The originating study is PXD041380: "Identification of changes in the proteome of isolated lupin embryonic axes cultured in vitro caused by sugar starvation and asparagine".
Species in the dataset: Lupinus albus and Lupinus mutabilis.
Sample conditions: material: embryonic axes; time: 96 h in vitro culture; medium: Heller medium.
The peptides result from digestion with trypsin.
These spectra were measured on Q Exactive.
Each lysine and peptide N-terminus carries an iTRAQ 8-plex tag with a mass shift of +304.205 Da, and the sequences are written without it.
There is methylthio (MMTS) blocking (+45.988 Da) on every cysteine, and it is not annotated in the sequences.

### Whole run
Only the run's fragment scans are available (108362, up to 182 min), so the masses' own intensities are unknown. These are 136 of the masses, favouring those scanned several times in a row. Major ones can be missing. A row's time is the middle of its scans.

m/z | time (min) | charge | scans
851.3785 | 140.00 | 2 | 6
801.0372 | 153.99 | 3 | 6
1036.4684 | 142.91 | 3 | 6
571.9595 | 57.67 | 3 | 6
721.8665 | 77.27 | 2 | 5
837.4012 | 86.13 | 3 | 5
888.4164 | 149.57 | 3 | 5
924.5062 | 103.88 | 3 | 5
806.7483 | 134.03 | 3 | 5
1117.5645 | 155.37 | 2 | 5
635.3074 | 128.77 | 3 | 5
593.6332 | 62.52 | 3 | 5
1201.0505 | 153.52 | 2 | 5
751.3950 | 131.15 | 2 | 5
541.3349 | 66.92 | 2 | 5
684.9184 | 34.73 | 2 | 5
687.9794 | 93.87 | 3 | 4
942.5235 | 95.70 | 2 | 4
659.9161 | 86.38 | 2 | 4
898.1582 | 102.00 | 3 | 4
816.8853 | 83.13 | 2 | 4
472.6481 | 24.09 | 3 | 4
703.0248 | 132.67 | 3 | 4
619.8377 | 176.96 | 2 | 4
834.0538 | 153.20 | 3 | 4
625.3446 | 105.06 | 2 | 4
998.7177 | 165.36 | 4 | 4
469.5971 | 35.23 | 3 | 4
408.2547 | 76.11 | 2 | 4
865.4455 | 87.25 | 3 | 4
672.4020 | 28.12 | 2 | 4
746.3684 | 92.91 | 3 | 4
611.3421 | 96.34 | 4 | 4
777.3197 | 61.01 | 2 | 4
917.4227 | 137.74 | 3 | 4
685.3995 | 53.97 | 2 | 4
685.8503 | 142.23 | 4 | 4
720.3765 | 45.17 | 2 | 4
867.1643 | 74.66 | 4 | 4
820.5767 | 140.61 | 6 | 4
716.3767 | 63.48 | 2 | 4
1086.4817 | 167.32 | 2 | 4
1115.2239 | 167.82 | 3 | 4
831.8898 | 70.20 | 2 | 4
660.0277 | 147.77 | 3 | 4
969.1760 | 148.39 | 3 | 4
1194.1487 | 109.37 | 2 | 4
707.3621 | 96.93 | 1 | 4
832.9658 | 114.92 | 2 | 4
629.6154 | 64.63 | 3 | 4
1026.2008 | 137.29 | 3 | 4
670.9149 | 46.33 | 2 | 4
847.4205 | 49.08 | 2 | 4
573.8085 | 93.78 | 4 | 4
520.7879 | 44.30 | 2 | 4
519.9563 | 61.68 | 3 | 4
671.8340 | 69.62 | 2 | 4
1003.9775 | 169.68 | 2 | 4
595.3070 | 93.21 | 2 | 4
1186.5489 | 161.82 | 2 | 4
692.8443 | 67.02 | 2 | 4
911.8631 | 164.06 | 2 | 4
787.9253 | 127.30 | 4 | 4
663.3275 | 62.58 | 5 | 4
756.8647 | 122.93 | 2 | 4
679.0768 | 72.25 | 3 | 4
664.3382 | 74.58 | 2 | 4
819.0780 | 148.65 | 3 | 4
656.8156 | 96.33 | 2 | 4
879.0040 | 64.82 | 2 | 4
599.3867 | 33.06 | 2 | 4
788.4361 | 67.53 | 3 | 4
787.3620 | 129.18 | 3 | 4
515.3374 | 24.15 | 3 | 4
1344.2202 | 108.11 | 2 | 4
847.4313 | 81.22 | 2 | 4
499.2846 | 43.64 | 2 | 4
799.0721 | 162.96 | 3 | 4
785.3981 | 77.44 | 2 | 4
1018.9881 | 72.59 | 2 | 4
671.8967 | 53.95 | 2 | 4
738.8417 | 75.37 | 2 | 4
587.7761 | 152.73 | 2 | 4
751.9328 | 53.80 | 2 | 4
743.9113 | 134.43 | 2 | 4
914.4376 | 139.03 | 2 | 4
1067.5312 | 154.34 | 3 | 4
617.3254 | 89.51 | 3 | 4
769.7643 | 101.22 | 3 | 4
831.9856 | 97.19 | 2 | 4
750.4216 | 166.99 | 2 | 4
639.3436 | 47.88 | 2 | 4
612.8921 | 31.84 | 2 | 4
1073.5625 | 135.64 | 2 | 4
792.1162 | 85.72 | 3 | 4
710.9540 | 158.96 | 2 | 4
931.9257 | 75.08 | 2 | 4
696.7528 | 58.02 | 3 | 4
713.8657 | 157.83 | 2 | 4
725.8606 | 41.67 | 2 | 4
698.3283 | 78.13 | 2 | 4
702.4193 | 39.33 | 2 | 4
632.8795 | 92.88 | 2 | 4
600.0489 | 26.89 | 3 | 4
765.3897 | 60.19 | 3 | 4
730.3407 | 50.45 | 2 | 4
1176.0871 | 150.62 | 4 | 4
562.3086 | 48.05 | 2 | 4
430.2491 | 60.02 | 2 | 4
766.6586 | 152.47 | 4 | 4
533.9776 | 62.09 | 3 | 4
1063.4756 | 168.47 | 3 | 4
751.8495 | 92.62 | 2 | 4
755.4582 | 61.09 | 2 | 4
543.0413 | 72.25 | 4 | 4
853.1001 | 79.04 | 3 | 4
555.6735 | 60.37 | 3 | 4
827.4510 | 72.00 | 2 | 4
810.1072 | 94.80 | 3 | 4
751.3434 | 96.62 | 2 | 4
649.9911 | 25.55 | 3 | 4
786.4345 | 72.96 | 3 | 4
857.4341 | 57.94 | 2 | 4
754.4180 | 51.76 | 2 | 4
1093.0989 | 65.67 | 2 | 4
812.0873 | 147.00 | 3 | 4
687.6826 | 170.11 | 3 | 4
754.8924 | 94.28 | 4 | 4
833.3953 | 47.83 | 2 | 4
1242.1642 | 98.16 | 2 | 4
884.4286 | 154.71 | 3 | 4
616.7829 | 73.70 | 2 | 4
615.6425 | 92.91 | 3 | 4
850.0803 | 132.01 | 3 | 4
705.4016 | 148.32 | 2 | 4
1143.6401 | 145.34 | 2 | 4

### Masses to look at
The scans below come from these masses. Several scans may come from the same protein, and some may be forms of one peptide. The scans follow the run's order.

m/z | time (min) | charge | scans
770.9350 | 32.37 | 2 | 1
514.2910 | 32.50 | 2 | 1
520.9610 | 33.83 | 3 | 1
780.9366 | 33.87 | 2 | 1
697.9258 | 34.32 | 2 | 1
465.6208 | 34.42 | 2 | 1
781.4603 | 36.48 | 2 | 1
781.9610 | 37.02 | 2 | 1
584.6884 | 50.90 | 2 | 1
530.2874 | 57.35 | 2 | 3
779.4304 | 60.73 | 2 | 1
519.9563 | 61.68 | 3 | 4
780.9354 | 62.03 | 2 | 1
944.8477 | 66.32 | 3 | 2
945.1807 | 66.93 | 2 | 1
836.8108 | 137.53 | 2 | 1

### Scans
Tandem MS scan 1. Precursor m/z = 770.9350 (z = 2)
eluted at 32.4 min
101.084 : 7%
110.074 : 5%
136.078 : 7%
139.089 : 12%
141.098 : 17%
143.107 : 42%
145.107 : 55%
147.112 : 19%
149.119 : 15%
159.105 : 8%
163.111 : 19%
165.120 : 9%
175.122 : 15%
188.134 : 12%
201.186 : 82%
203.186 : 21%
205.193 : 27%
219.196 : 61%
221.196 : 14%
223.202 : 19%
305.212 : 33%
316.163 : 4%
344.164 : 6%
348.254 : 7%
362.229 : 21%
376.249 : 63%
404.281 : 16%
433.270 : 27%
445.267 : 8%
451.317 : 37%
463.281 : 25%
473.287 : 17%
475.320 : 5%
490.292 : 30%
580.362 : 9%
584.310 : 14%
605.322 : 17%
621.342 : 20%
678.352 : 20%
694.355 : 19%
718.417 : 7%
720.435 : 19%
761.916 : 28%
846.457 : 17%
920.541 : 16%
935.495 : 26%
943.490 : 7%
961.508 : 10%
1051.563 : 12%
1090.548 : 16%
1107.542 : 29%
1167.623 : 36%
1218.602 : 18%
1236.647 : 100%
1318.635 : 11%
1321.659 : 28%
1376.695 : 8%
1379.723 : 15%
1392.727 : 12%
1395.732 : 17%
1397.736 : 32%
Top candidate: GQMGPSVEK (99%)
Source protein: Putative thioredoxin-like ferredoxin (Lalb_Chr14g0362831, A0A6A4P0Y0, Lupinus albus)
Fragment matches:
ion	m/z
cleaved tag	305.212
b1	362.229
y1	451.317
b2	490.292
y2	580.362
b3	621.342
b4	678.352
parent-H2O^2+	761.916
y6	920.541
b7-H2O	943.490
b7	961.508
y7	1051.563
b8	1090.548

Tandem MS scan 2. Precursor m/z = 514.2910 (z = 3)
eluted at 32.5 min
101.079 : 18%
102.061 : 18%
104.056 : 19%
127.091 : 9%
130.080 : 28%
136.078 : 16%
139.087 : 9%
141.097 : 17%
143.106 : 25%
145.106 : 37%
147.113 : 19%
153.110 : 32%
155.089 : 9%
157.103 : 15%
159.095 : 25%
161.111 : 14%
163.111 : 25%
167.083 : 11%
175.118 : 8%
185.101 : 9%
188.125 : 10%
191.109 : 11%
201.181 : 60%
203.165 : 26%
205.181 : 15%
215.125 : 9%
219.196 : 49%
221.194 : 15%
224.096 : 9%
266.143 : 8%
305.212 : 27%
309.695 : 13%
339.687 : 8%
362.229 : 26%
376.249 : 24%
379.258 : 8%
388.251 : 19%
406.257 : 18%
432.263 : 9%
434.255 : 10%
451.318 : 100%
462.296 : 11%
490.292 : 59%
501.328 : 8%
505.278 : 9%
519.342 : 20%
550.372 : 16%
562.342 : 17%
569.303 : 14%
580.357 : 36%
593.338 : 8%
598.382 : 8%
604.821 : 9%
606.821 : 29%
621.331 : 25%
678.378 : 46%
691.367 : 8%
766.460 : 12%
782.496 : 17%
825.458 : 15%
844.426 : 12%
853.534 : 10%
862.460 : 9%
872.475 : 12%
The same neutral mass as scan 1, at another charge and at about the same time. The peaks in common include scan 1's b1, b2, b3, y1 and y2.
Top candidate: GQMGPSVEK (99%)
Source protein: Putative thioredoxin-like ferredoxin (Lalb_Chr14g0362831, A0A6A4P0Y0, Lupinus albus)
Fragment matches:
ion	m/z
cleaved tag	305.212
b1	362.229
y5^2+	432.263
y1	451.318
a2	462.296
b2	490.292
y2-H2O	562.342
y2	580.357
a3	593.338
b3	621.331
y4	766.460
b6-H2O	844.426

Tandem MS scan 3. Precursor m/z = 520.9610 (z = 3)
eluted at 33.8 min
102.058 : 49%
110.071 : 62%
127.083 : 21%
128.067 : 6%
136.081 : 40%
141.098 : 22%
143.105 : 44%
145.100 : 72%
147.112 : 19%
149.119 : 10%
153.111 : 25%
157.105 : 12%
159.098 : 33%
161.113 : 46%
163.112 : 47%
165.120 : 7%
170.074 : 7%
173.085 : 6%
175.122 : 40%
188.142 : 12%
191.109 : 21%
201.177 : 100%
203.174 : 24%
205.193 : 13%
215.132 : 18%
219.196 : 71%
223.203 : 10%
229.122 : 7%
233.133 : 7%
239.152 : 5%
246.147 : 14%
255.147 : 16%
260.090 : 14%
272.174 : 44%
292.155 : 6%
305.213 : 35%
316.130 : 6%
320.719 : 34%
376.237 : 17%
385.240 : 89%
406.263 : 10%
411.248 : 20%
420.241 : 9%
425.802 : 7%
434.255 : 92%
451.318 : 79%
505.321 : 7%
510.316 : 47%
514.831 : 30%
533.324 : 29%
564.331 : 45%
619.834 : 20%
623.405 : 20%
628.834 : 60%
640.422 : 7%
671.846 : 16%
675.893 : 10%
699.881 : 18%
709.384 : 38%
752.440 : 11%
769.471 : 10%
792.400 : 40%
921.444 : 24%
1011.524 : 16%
Top candidate: EVSGDEIVRPR (99%)
Source protein: Ubiquitin carboxyl-terminal hydrolase (Lalb_Chr06g0175311, A0A6A5N321, Lupinus albus)
Fragment matches:
ion	m/z
y1	175.122
y2-NH3	255.147
SGD internal	260.090
y2	272.174
cleaved tag	305.213
y5^2+	320.719
y6-H2O^2+	376.237
y6^2+	385.240
a1	406.263
y3-NH3	411.248
b1	434.255
a2	505.321
y4-NH3	510.316
b2	533.324
y5-NH3	623.405
y5	640.422
y6-NH3	752.440
y6	769.471
b5	792.400
b6	921.444
y9-NH3	1011.524

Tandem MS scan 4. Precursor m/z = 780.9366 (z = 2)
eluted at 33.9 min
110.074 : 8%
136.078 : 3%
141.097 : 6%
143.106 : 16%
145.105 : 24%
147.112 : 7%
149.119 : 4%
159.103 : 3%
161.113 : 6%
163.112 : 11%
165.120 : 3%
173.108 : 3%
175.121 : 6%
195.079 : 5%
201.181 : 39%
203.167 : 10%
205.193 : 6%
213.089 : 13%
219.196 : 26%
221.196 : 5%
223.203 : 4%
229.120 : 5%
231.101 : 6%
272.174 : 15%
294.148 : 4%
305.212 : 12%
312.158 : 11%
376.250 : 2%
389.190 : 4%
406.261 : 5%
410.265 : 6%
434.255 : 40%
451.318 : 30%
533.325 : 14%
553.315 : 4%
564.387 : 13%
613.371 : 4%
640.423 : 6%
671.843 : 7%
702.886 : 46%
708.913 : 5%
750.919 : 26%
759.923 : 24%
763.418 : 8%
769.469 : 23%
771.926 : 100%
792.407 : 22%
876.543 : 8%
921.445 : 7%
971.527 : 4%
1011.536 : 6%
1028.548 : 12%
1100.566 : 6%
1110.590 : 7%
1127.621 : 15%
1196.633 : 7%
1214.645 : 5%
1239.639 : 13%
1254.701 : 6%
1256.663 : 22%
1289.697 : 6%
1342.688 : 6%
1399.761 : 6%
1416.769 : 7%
The same neutral mass as scan 3, in a different charge state and at about the same time. Shared peaks include that scan's b1, b2, b5, b6, y1, y2, y5 and y6.
Top candidate: EVSGDEIVRPR (99%)
Source protein: Ubiquitin carboxyl-terminal hydrolase (Lalb_Chr06g0175311, A0A6A5N321, Lupinus albus)
Fragment matches:
ion	m/z
y1	175.121
y2	272.174
cleaved tag	305.212
a1	406.261
y3-H2O	410.265
b1	434.255
b2	533.325
y5	640.423
y6	769.469
parent-H2O^2+	771.926
b5	792.407
b6	921.445
y9-NH3	1011.536
y9	1028.548
y10-NH3	1110.590
y10	1127.621
b9	1289.697

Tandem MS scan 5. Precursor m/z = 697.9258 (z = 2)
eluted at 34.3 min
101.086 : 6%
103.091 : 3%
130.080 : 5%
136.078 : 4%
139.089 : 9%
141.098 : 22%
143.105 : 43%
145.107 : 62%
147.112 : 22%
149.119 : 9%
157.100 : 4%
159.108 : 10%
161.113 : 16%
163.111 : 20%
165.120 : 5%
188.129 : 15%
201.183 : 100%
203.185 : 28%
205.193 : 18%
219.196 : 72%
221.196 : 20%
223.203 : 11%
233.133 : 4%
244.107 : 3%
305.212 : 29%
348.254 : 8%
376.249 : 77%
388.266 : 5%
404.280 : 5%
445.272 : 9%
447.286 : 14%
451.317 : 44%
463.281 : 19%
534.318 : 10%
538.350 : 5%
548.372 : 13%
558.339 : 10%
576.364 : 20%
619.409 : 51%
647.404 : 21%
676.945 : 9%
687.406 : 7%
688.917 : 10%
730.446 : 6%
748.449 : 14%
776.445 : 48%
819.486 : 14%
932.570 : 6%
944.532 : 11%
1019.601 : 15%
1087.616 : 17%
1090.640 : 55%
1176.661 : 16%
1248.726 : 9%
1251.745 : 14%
Top candidate: ASLAEPAK (99%)
Source protein: Putative RNA recognition motif domain-containing protein (Lalb_Chr16g0384291, A0A6A5MJJ5, Lupinus albus)
Fragment matches:
ion	m/z
cleaved tag	305.212
a1	348.254
b1	376.249
b2-H2O	445.272
y1	451.317
b2	463.281
a3	548.372
b3	576.364
y3	619.409
b4	647.404
parent-H2O^2+	688.917
y4-H2O	730.446
y4	748.449
b5	776.445
y5	819.486
y6	932.570
b7	944.532
y7	1019.601

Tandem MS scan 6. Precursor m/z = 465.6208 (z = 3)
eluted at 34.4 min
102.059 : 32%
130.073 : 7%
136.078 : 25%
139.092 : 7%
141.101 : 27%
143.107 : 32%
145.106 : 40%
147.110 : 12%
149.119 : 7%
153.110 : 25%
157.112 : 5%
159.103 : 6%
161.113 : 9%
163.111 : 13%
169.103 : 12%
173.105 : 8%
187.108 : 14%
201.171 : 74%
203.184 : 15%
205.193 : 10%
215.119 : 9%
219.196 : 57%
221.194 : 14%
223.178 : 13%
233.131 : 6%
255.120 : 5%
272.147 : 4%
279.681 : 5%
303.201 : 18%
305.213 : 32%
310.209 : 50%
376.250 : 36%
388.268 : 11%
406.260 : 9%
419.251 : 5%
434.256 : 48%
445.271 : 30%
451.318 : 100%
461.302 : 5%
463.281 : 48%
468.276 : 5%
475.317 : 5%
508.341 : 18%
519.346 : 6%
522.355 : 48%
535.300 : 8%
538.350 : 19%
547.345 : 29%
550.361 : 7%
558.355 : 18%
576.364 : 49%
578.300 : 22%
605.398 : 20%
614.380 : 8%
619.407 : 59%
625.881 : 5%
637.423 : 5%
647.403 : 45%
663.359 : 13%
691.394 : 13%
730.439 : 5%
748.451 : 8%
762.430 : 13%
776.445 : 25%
The same neutral mass as scan 5, at another charge and at about the same time. The peaks in common include that scan's b1, b2, b3, b4, b5, y1, y3 and y4.
Top candidate: ASLAEPAK (99%)
Source protein: Putative RNA recognition motif domain-containing protein (Lalb_Chr16g0384291, A0A6A5MJJ5, Lupinus albus)
Fragment matches:
ion	m/z
cleaved tag	305.213
y3^2+	310.209
b1	376.250
b2-H2O	445.271
y1	451.318
b2	463.281
y2	522.355
b3-H2O	558.355
b3	576.364
y3	619.407
b4	647.403
y4-H2O	730.439
y4	748.451
b5	776.445

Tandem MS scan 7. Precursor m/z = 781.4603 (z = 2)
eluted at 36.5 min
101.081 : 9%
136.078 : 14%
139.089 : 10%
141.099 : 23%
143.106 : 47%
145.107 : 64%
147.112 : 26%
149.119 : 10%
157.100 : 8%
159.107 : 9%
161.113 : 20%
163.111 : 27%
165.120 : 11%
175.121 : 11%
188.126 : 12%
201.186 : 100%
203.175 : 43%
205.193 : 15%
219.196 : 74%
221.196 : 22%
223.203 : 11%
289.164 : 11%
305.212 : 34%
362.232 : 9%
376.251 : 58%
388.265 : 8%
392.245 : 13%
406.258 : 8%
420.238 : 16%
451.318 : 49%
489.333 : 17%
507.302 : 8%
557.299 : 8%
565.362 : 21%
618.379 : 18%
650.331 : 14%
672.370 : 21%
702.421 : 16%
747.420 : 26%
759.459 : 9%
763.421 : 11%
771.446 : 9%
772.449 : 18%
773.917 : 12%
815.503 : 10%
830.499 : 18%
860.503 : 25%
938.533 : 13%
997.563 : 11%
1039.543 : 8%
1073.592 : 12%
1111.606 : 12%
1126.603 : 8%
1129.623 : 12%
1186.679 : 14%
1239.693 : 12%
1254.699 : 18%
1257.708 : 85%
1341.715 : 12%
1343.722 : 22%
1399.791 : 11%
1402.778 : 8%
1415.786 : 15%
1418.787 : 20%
Top candidate: AIEEIHNK (50%); alternatively AIEELHNK (50%)
The I/L forms fit the peaks equally well.
Source protein: Putative RNA recognition motif domain-containing protein (Lalb_Chr18g0044681, A0A6A4NWP9, Lupinus albus)
Fragment matches for the first candidate:
ion	m/z
cleaved tag	305.212
b1	376.251
y1	451.318
b2	489.333
y2	565.362
b3	618.379
y3	702.421
b4	747.420
parent-H2O^2+	772.449
y4	815.503
b5	860.503
b6	997.563
y6	1073.592
b7	1111.606
y7	1186.679

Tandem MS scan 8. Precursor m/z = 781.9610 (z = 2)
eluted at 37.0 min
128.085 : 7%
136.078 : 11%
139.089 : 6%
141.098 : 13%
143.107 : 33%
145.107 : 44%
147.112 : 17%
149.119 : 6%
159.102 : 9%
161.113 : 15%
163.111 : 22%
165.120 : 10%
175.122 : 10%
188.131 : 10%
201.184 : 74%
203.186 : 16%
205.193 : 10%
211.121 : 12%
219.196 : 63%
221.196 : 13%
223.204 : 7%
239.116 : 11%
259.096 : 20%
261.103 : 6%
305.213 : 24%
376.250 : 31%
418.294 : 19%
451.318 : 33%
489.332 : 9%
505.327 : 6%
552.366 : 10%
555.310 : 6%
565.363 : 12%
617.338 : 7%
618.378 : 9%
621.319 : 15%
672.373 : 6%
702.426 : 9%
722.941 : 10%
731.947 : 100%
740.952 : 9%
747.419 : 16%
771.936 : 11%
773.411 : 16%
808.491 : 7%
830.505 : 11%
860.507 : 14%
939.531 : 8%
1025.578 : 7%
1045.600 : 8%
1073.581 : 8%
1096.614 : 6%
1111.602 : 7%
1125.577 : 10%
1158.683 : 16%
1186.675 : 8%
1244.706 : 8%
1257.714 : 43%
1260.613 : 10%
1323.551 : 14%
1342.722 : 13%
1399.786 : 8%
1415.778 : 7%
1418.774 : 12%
Top candidate: AIEEIHNK selected as M+1 (45%); alternatively AIEELHNK selected as M+1 (45%)
The I/L forms fit the peaks equally well.
Source protein: Putative RNA recognition motif domain-containing protein (Lalb_Chr18g0044681, A0A6A4NWP9, Lupinus albus)
Fragment matches for the first candidate:
ion	m/z
cleaved tag	305.213
b1	376.250
y1	451.318
b2	489.332
y2	565.363
b3	618.378
y3	702.426
b4	747.419
b5	860.507
y6	1073.581
b7	1111.602
y7	1186.675

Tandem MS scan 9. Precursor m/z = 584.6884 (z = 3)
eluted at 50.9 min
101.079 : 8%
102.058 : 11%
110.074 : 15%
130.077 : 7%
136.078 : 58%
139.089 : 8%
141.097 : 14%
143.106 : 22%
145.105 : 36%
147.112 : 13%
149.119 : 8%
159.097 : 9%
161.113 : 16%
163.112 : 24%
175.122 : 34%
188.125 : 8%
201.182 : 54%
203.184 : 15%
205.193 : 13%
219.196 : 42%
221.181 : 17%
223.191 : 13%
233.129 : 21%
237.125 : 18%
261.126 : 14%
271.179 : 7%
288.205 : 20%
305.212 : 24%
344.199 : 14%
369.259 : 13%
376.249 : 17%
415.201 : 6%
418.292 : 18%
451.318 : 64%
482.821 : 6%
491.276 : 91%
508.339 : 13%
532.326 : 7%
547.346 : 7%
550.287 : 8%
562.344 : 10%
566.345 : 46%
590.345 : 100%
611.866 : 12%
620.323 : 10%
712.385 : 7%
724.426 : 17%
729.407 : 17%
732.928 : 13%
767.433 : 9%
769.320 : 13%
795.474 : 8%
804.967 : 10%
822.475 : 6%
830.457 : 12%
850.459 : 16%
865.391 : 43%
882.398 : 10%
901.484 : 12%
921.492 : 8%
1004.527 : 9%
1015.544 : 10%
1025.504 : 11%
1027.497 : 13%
Top candidate: KLNEEIELR (90%)
Source protein: Putative thioredoxin-like ferredoxin (Lalb_Chr14g0362831, A0A6A4P0Y0, Lupinus albus)
Fragment matches:
ion	m/z
y1	175.122
y2-NH3	271.179
y2	288.205
cleaved tag	305.212
b1^2+	369.259
b3^2+	482.821
b4^2+	547.346
b5^2+	611.866
b7-NH3^2+	724.426
b7^2+	732.928
y8	1015.544
Probable second peptide in the scan: ADVPYATYDK (3+), giving y1 451.318, b2 491.276, y2 566.345, b3 590.345, y3 729.407, y4 830.457, b5 850.459

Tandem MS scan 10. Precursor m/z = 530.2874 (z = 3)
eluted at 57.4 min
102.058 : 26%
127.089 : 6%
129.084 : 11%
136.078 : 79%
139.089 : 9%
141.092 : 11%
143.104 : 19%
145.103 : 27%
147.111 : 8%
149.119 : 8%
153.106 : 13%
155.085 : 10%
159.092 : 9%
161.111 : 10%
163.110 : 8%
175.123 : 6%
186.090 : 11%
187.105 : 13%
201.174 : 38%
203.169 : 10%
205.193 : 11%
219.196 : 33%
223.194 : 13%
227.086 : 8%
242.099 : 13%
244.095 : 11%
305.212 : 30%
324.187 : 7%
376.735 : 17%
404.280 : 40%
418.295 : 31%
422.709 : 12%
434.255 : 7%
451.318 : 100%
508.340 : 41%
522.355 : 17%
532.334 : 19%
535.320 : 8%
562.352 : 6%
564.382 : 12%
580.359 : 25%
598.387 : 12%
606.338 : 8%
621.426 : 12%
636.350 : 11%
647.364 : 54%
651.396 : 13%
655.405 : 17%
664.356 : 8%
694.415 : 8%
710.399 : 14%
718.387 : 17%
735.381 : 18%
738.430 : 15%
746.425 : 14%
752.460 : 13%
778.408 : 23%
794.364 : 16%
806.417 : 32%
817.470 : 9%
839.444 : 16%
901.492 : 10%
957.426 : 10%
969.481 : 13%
Top candidate: not identified

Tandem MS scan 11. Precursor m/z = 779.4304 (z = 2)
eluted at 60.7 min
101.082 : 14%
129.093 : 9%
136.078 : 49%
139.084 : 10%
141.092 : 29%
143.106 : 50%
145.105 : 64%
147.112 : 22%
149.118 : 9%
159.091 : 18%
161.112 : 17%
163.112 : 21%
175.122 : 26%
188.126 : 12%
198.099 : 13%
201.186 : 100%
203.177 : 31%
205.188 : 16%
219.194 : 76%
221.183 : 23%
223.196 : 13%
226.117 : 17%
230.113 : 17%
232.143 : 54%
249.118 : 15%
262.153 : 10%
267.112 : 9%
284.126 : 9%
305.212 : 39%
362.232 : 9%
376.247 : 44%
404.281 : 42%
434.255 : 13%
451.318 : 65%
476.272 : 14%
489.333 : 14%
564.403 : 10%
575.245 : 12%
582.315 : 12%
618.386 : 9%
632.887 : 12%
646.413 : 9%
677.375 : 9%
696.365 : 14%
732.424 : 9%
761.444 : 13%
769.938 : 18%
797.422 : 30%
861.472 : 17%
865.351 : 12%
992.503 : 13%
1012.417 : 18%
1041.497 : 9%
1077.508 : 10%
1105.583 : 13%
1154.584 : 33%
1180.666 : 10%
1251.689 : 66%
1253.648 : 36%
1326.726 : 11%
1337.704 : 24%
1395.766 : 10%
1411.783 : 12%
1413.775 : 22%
Top candidate: VLEDTHVIDGR (99%)
Source protein: Putative RNA recognition motif domain-containing protein (Lalb_Chr19g0128461, A0A6A5NRW7, Lupinus albus)
Fragment matches:
ion	m/z
y1	175.122
y2	232.143
cleaved tag	305.212
b1	404.281
b3	646.413
y6	696.365
b4	761.444
y7	797.422
y9	1041.497
y10	1154.584
b9	1326.726

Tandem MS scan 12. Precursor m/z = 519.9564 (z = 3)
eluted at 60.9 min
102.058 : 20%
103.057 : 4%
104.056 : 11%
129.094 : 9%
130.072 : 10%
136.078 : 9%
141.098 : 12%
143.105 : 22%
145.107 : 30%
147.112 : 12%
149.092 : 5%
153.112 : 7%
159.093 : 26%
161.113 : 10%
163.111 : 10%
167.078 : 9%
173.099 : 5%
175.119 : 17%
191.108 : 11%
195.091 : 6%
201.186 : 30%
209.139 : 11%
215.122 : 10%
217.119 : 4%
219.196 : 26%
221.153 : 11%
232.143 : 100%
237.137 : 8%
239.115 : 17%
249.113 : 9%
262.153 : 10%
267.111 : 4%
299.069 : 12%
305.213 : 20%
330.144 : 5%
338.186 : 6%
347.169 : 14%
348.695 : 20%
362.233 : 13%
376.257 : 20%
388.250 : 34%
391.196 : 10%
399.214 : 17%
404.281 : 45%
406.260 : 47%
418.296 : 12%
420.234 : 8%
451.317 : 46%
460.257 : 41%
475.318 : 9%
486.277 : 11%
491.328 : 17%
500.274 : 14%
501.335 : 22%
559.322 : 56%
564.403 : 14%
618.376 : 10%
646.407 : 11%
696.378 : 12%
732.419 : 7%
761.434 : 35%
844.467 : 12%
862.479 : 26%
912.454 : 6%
Same neutral mass as scan 11, at another charge and at about the same time. The peaks in common include that scan's b1, b3, b4, y1, y2 and y6.
Top candidate: VLEDTHVIDGR (99%)
Source protein: Putative RNA recognition motif domain-containing protein (Lalb_Chr19g0128461, A0A6A5NRW7, Lupinus albus)
Fragment matches:
ion	m/z
y1	175.119
y2	232.143
cleaved tag	305.213
y3-NH3	330.144
y3	347.169
y6^2+	348.695
y7^2+	399.214
b1	404.281
y4	460.257
b6^2+	500.274
y5	559.322
b3	646.407
y6	696.378
b4	761.434
b5-H2O	844.467
b5	862.479
y8	912.454

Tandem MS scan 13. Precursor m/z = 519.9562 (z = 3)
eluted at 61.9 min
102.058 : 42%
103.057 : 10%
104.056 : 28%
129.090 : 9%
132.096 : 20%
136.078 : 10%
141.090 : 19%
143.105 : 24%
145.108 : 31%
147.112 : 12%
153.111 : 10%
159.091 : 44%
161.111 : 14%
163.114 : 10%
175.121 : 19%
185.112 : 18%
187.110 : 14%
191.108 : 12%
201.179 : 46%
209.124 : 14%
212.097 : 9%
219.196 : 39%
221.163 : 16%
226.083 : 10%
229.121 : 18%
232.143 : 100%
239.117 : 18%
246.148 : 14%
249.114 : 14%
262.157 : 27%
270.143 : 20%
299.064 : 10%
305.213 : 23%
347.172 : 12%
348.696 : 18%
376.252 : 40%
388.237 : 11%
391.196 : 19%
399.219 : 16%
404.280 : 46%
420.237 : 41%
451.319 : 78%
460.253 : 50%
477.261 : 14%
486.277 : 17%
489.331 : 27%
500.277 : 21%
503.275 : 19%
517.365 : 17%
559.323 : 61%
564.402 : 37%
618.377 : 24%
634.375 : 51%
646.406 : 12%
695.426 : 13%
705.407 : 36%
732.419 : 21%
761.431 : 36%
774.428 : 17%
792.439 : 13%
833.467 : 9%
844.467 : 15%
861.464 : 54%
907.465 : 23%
Same neutral mass as scan 11, in a different charge state. Recurring here: that scan's b1, b3, b4, y1 and y2.
Top candidate: VLEDTHVIDGR (99%)
Source protein: Putative RNA recognition motif domain-containing protein (Lalb_Chr19g0128461, A0A6A5NRW7, Lupinus albus)
Fragment matches:
ion	m/z
y1	175.121
y2	232.143
cleaved tag	305.213
y3	347.172
y6^2+	348.696
y7^2+	399.219
b1	404.280
y4	460.253
b6^2+	500.277
b2	517.365
y5	559.323
b3	646.406
b4	761.431
b5-H2O	844.467

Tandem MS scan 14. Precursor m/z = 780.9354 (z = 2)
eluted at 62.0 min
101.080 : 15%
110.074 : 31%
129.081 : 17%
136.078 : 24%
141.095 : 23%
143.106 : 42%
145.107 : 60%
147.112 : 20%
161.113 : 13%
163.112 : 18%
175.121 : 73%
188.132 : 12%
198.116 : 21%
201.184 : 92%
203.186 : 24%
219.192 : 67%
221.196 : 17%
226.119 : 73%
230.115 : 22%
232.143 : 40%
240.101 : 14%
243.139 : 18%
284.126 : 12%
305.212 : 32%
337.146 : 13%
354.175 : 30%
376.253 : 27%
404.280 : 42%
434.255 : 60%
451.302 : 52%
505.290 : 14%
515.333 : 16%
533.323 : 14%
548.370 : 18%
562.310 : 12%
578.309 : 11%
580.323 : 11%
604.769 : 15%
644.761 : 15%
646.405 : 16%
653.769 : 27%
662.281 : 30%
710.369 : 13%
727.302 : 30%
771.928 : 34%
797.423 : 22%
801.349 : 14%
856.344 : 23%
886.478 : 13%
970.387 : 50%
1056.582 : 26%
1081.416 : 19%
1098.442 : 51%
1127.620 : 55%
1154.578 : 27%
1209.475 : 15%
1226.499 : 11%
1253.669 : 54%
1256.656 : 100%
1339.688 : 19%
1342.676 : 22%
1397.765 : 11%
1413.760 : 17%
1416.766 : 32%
Top candidate: VLEDTHVIDGR selected as M+3 (60%); alternatively anything else (40%)
Source protein: Putative RNA recognition motif domain-containing protein (Lalb_Chr19g0128461, A0A6A5NRW7, Lupinus albus), if the peptide is right
Fragment matches:
ion	m/z
immonium H	110.074
y1	175.121
y2	232.143
cleaved tag	305.212
b1	404.280
b3	646.405
y7	797.423
y10	1154.578

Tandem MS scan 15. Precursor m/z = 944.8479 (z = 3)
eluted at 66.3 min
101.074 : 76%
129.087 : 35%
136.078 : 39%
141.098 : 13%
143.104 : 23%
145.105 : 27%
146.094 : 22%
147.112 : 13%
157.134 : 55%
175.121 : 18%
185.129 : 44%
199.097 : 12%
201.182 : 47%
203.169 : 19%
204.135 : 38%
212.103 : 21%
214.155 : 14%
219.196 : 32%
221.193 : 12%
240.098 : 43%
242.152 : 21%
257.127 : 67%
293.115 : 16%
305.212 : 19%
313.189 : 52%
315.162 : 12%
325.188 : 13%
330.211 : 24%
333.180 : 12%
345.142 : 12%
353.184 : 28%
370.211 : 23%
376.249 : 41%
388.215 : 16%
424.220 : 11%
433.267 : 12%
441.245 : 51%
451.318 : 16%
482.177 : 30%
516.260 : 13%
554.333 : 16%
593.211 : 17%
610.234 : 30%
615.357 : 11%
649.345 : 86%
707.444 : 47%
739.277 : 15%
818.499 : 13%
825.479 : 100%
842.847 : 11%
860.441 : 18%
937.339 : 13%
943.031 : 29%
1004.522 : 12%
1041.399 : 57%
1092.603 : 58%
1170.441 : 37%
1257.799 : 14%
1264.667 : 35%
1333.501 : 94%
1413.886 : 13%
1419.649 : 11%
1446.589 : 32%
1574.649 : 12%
Top candidate: GGTDPNISDEDGIKPLQVAAAR (50%); alternatively anything else (50%)
Source protein: Serine/threonine-protein kinase BSK1-like TPR repeats domain-containing protein (LLUT_LOCUS2873, A0AAV1VXT3, Lupinus luteus), if the peptide is right
Fragment matches:
ion	m/z
y1	175.121
cleaved tag	305.212
y6	615.357
y8	825.479
b14^2+	1004.522
y9	1257.799

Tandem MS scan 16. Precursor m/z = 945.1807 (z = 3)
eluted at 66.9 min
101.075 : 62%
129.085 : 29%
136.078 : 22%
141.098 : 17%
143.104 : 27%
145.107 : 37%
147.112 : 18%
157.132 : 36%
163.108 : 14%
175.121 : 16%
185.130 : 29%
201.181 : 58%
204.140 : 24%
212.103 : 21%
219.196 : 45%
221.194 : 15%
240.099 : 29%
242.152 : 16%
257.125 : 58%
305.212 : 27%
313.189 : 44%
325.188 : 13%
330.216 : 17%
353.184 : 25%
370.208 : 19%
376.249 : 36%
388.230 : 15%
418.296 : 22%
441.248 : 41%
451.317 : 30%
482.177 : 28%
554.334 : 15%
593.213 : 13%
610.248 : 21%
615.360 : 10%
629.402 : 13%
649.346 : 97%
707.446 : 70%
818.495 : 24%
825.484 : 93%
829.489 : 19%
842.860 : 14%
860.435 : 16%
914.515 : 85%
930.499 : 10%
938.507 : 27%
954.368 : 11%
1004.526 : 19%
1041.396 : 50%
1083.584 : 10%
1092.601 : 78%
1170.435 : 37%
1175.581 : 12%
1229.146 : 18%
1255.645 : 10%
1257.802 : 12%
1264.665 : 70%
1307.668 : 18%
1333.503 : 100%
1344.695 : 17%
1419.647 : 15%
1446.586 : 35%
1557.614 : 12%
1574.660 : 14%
Top candidate: GGTDPNISDEDGIKPLQVAAAR selected as M+1 (60%); alternatively anything else (40%)
Source protein: Serine/threonine-protein kinase BSK1-like TPR repeats domain-containing protein (LLUT_LOCUS2873, A0AAV1VXT3, Lupinus luteus), if the peptide is right
Fragment matches:
ion	m/z
y1	175.121
cleaved tag	305.212
y4	388.230
y6	615.360
y9^2+	629.402
y8	825.484
b14^2+	1004.526
y9	1257.802

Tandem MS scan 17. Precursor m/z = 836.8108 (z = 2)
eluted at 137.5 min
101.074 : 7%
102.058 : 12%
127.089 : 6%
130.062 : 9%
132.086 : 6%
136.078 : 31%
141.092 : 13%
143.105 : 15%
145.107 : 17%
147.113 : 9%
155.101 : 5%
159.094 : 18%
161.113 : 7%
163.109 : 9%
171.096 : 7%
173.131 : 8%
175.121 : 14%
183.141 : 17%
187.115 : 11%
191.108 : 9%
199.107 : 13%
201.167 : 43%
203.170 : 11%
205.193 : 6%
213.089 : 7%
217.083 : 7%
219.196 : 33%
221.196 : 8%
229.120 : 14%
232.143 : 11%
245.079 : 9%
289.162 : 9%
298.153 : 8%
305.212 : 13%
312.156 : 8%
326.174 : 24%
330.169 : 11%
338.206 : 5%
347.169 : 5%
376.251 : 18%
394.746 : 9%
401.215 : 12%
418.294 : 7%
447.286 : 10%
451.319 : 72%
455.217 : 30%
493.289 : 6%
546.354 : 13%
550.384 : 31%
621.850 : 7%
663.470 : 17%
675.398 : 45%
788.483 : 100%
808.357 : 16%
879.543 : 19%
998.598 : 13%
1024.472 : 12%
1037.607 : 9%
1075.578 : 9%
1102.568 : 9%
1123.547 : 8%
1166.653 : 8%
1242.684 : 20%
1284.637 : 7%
Top candidate: no reliable match

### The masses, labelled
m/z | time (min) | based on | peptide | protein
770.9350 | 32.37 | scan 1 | GQMGPSVEK | Putative thioredoxin-like ferredoxin (A0A6A4P0Y0)
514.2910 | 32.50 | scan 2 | GQMGPSVEK | Putative thioredoxin-like ferredoxin (A0A6A4P0Y0)
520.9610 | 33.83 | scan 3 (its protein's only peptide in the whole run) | EVSGDEIVRPR | Ubiquitin carboxyl-terminal hydrolase (A0A6A5N321) (rests on one peptide)
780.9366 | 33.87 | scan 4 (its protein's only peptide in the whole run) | EVSGDEIVRPR | Ubiquitin carboxyl-terminal hydrolase (A0A6A5N321) (rests on one peptide)
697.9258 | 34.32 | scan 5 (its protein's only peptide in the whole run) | ASLAEPAK | Putative RNA recognition motif domain-containing protein (A0A6A5MJJ5) (rests on one peptide)
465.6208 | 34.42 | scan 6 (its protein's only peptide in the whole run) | ASLAEPAK | Putative RNA recognition motif domain-containing protein (A0A6A5MJJ5) (rests on one peptide)
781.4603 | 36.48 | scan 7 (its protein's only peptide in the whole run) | AIEEIHNK (I or L uncertain) | Putative RNA recognition motif domain-containing protein (A0A6A4NWP9) (rests on one peptide)
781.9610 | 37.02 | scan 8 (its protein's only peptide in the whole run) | AIEEIHNK selected as M+1 (I or L uncertain) | Putative RNA recognition motif domain-containing protein (A0A6A4NWP9) (rests on one peptide)
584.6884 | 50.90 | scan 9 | KLNEEIELR | Putative thioredoxin-like ferredoxin (A0A6A4P0Y0)
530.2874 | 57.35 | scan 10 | no label | -
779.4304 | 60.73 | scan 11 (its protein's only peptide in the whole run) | VLEDTHVIDGR | Putative RNA recognition motif domain-containing protein (A0A6A5NRW7) (rests on one peptide)
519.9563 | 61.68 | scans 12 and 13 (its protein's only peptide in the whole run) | VLEDTHVIDGR | Putative RNA recognition motif domain-containing protein (A0A6A5NRW7) (rests on one peptide)
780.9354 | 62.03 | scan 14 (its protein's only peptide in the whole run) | VLEDTHVIDGR selected as M+3 (uncertain) | Putative RNA recognition motif domain-containing protein (A0A6A5NRW7), if the peptide is right (rests on one peptide)
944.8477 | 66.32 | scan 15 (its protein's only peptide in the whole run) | GGTDPNISDEDGIKPLQVAAAR (uncertain) | Serine/threonine-protein kinase BSK1-like TPR repeats domain-containing protein (A0AAV1VXT3), if the peptide is right (rests on one peptide)
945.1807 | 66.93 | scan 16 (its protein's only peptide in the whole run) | GGTDPNISDEDGIKPLQVAAAR selected as M+1 (uncertain) | Serine/threonine-protein kinase BSK1-like TPR repeats domain-containing protein (A0AAV1VXT3), if the peptide is right (rests on one peptide)
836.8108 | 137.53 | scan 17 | no label | -

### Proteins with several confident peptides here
- Scans 1, 2 and 9: 2 peptides of Putative thioredoxin-like ferredoxin (Lalb_Chr14g0362831, A0A6A4P0Y0, Lupinus albus). These scans cover residues 215-223 and 290-298 of its 409 residues.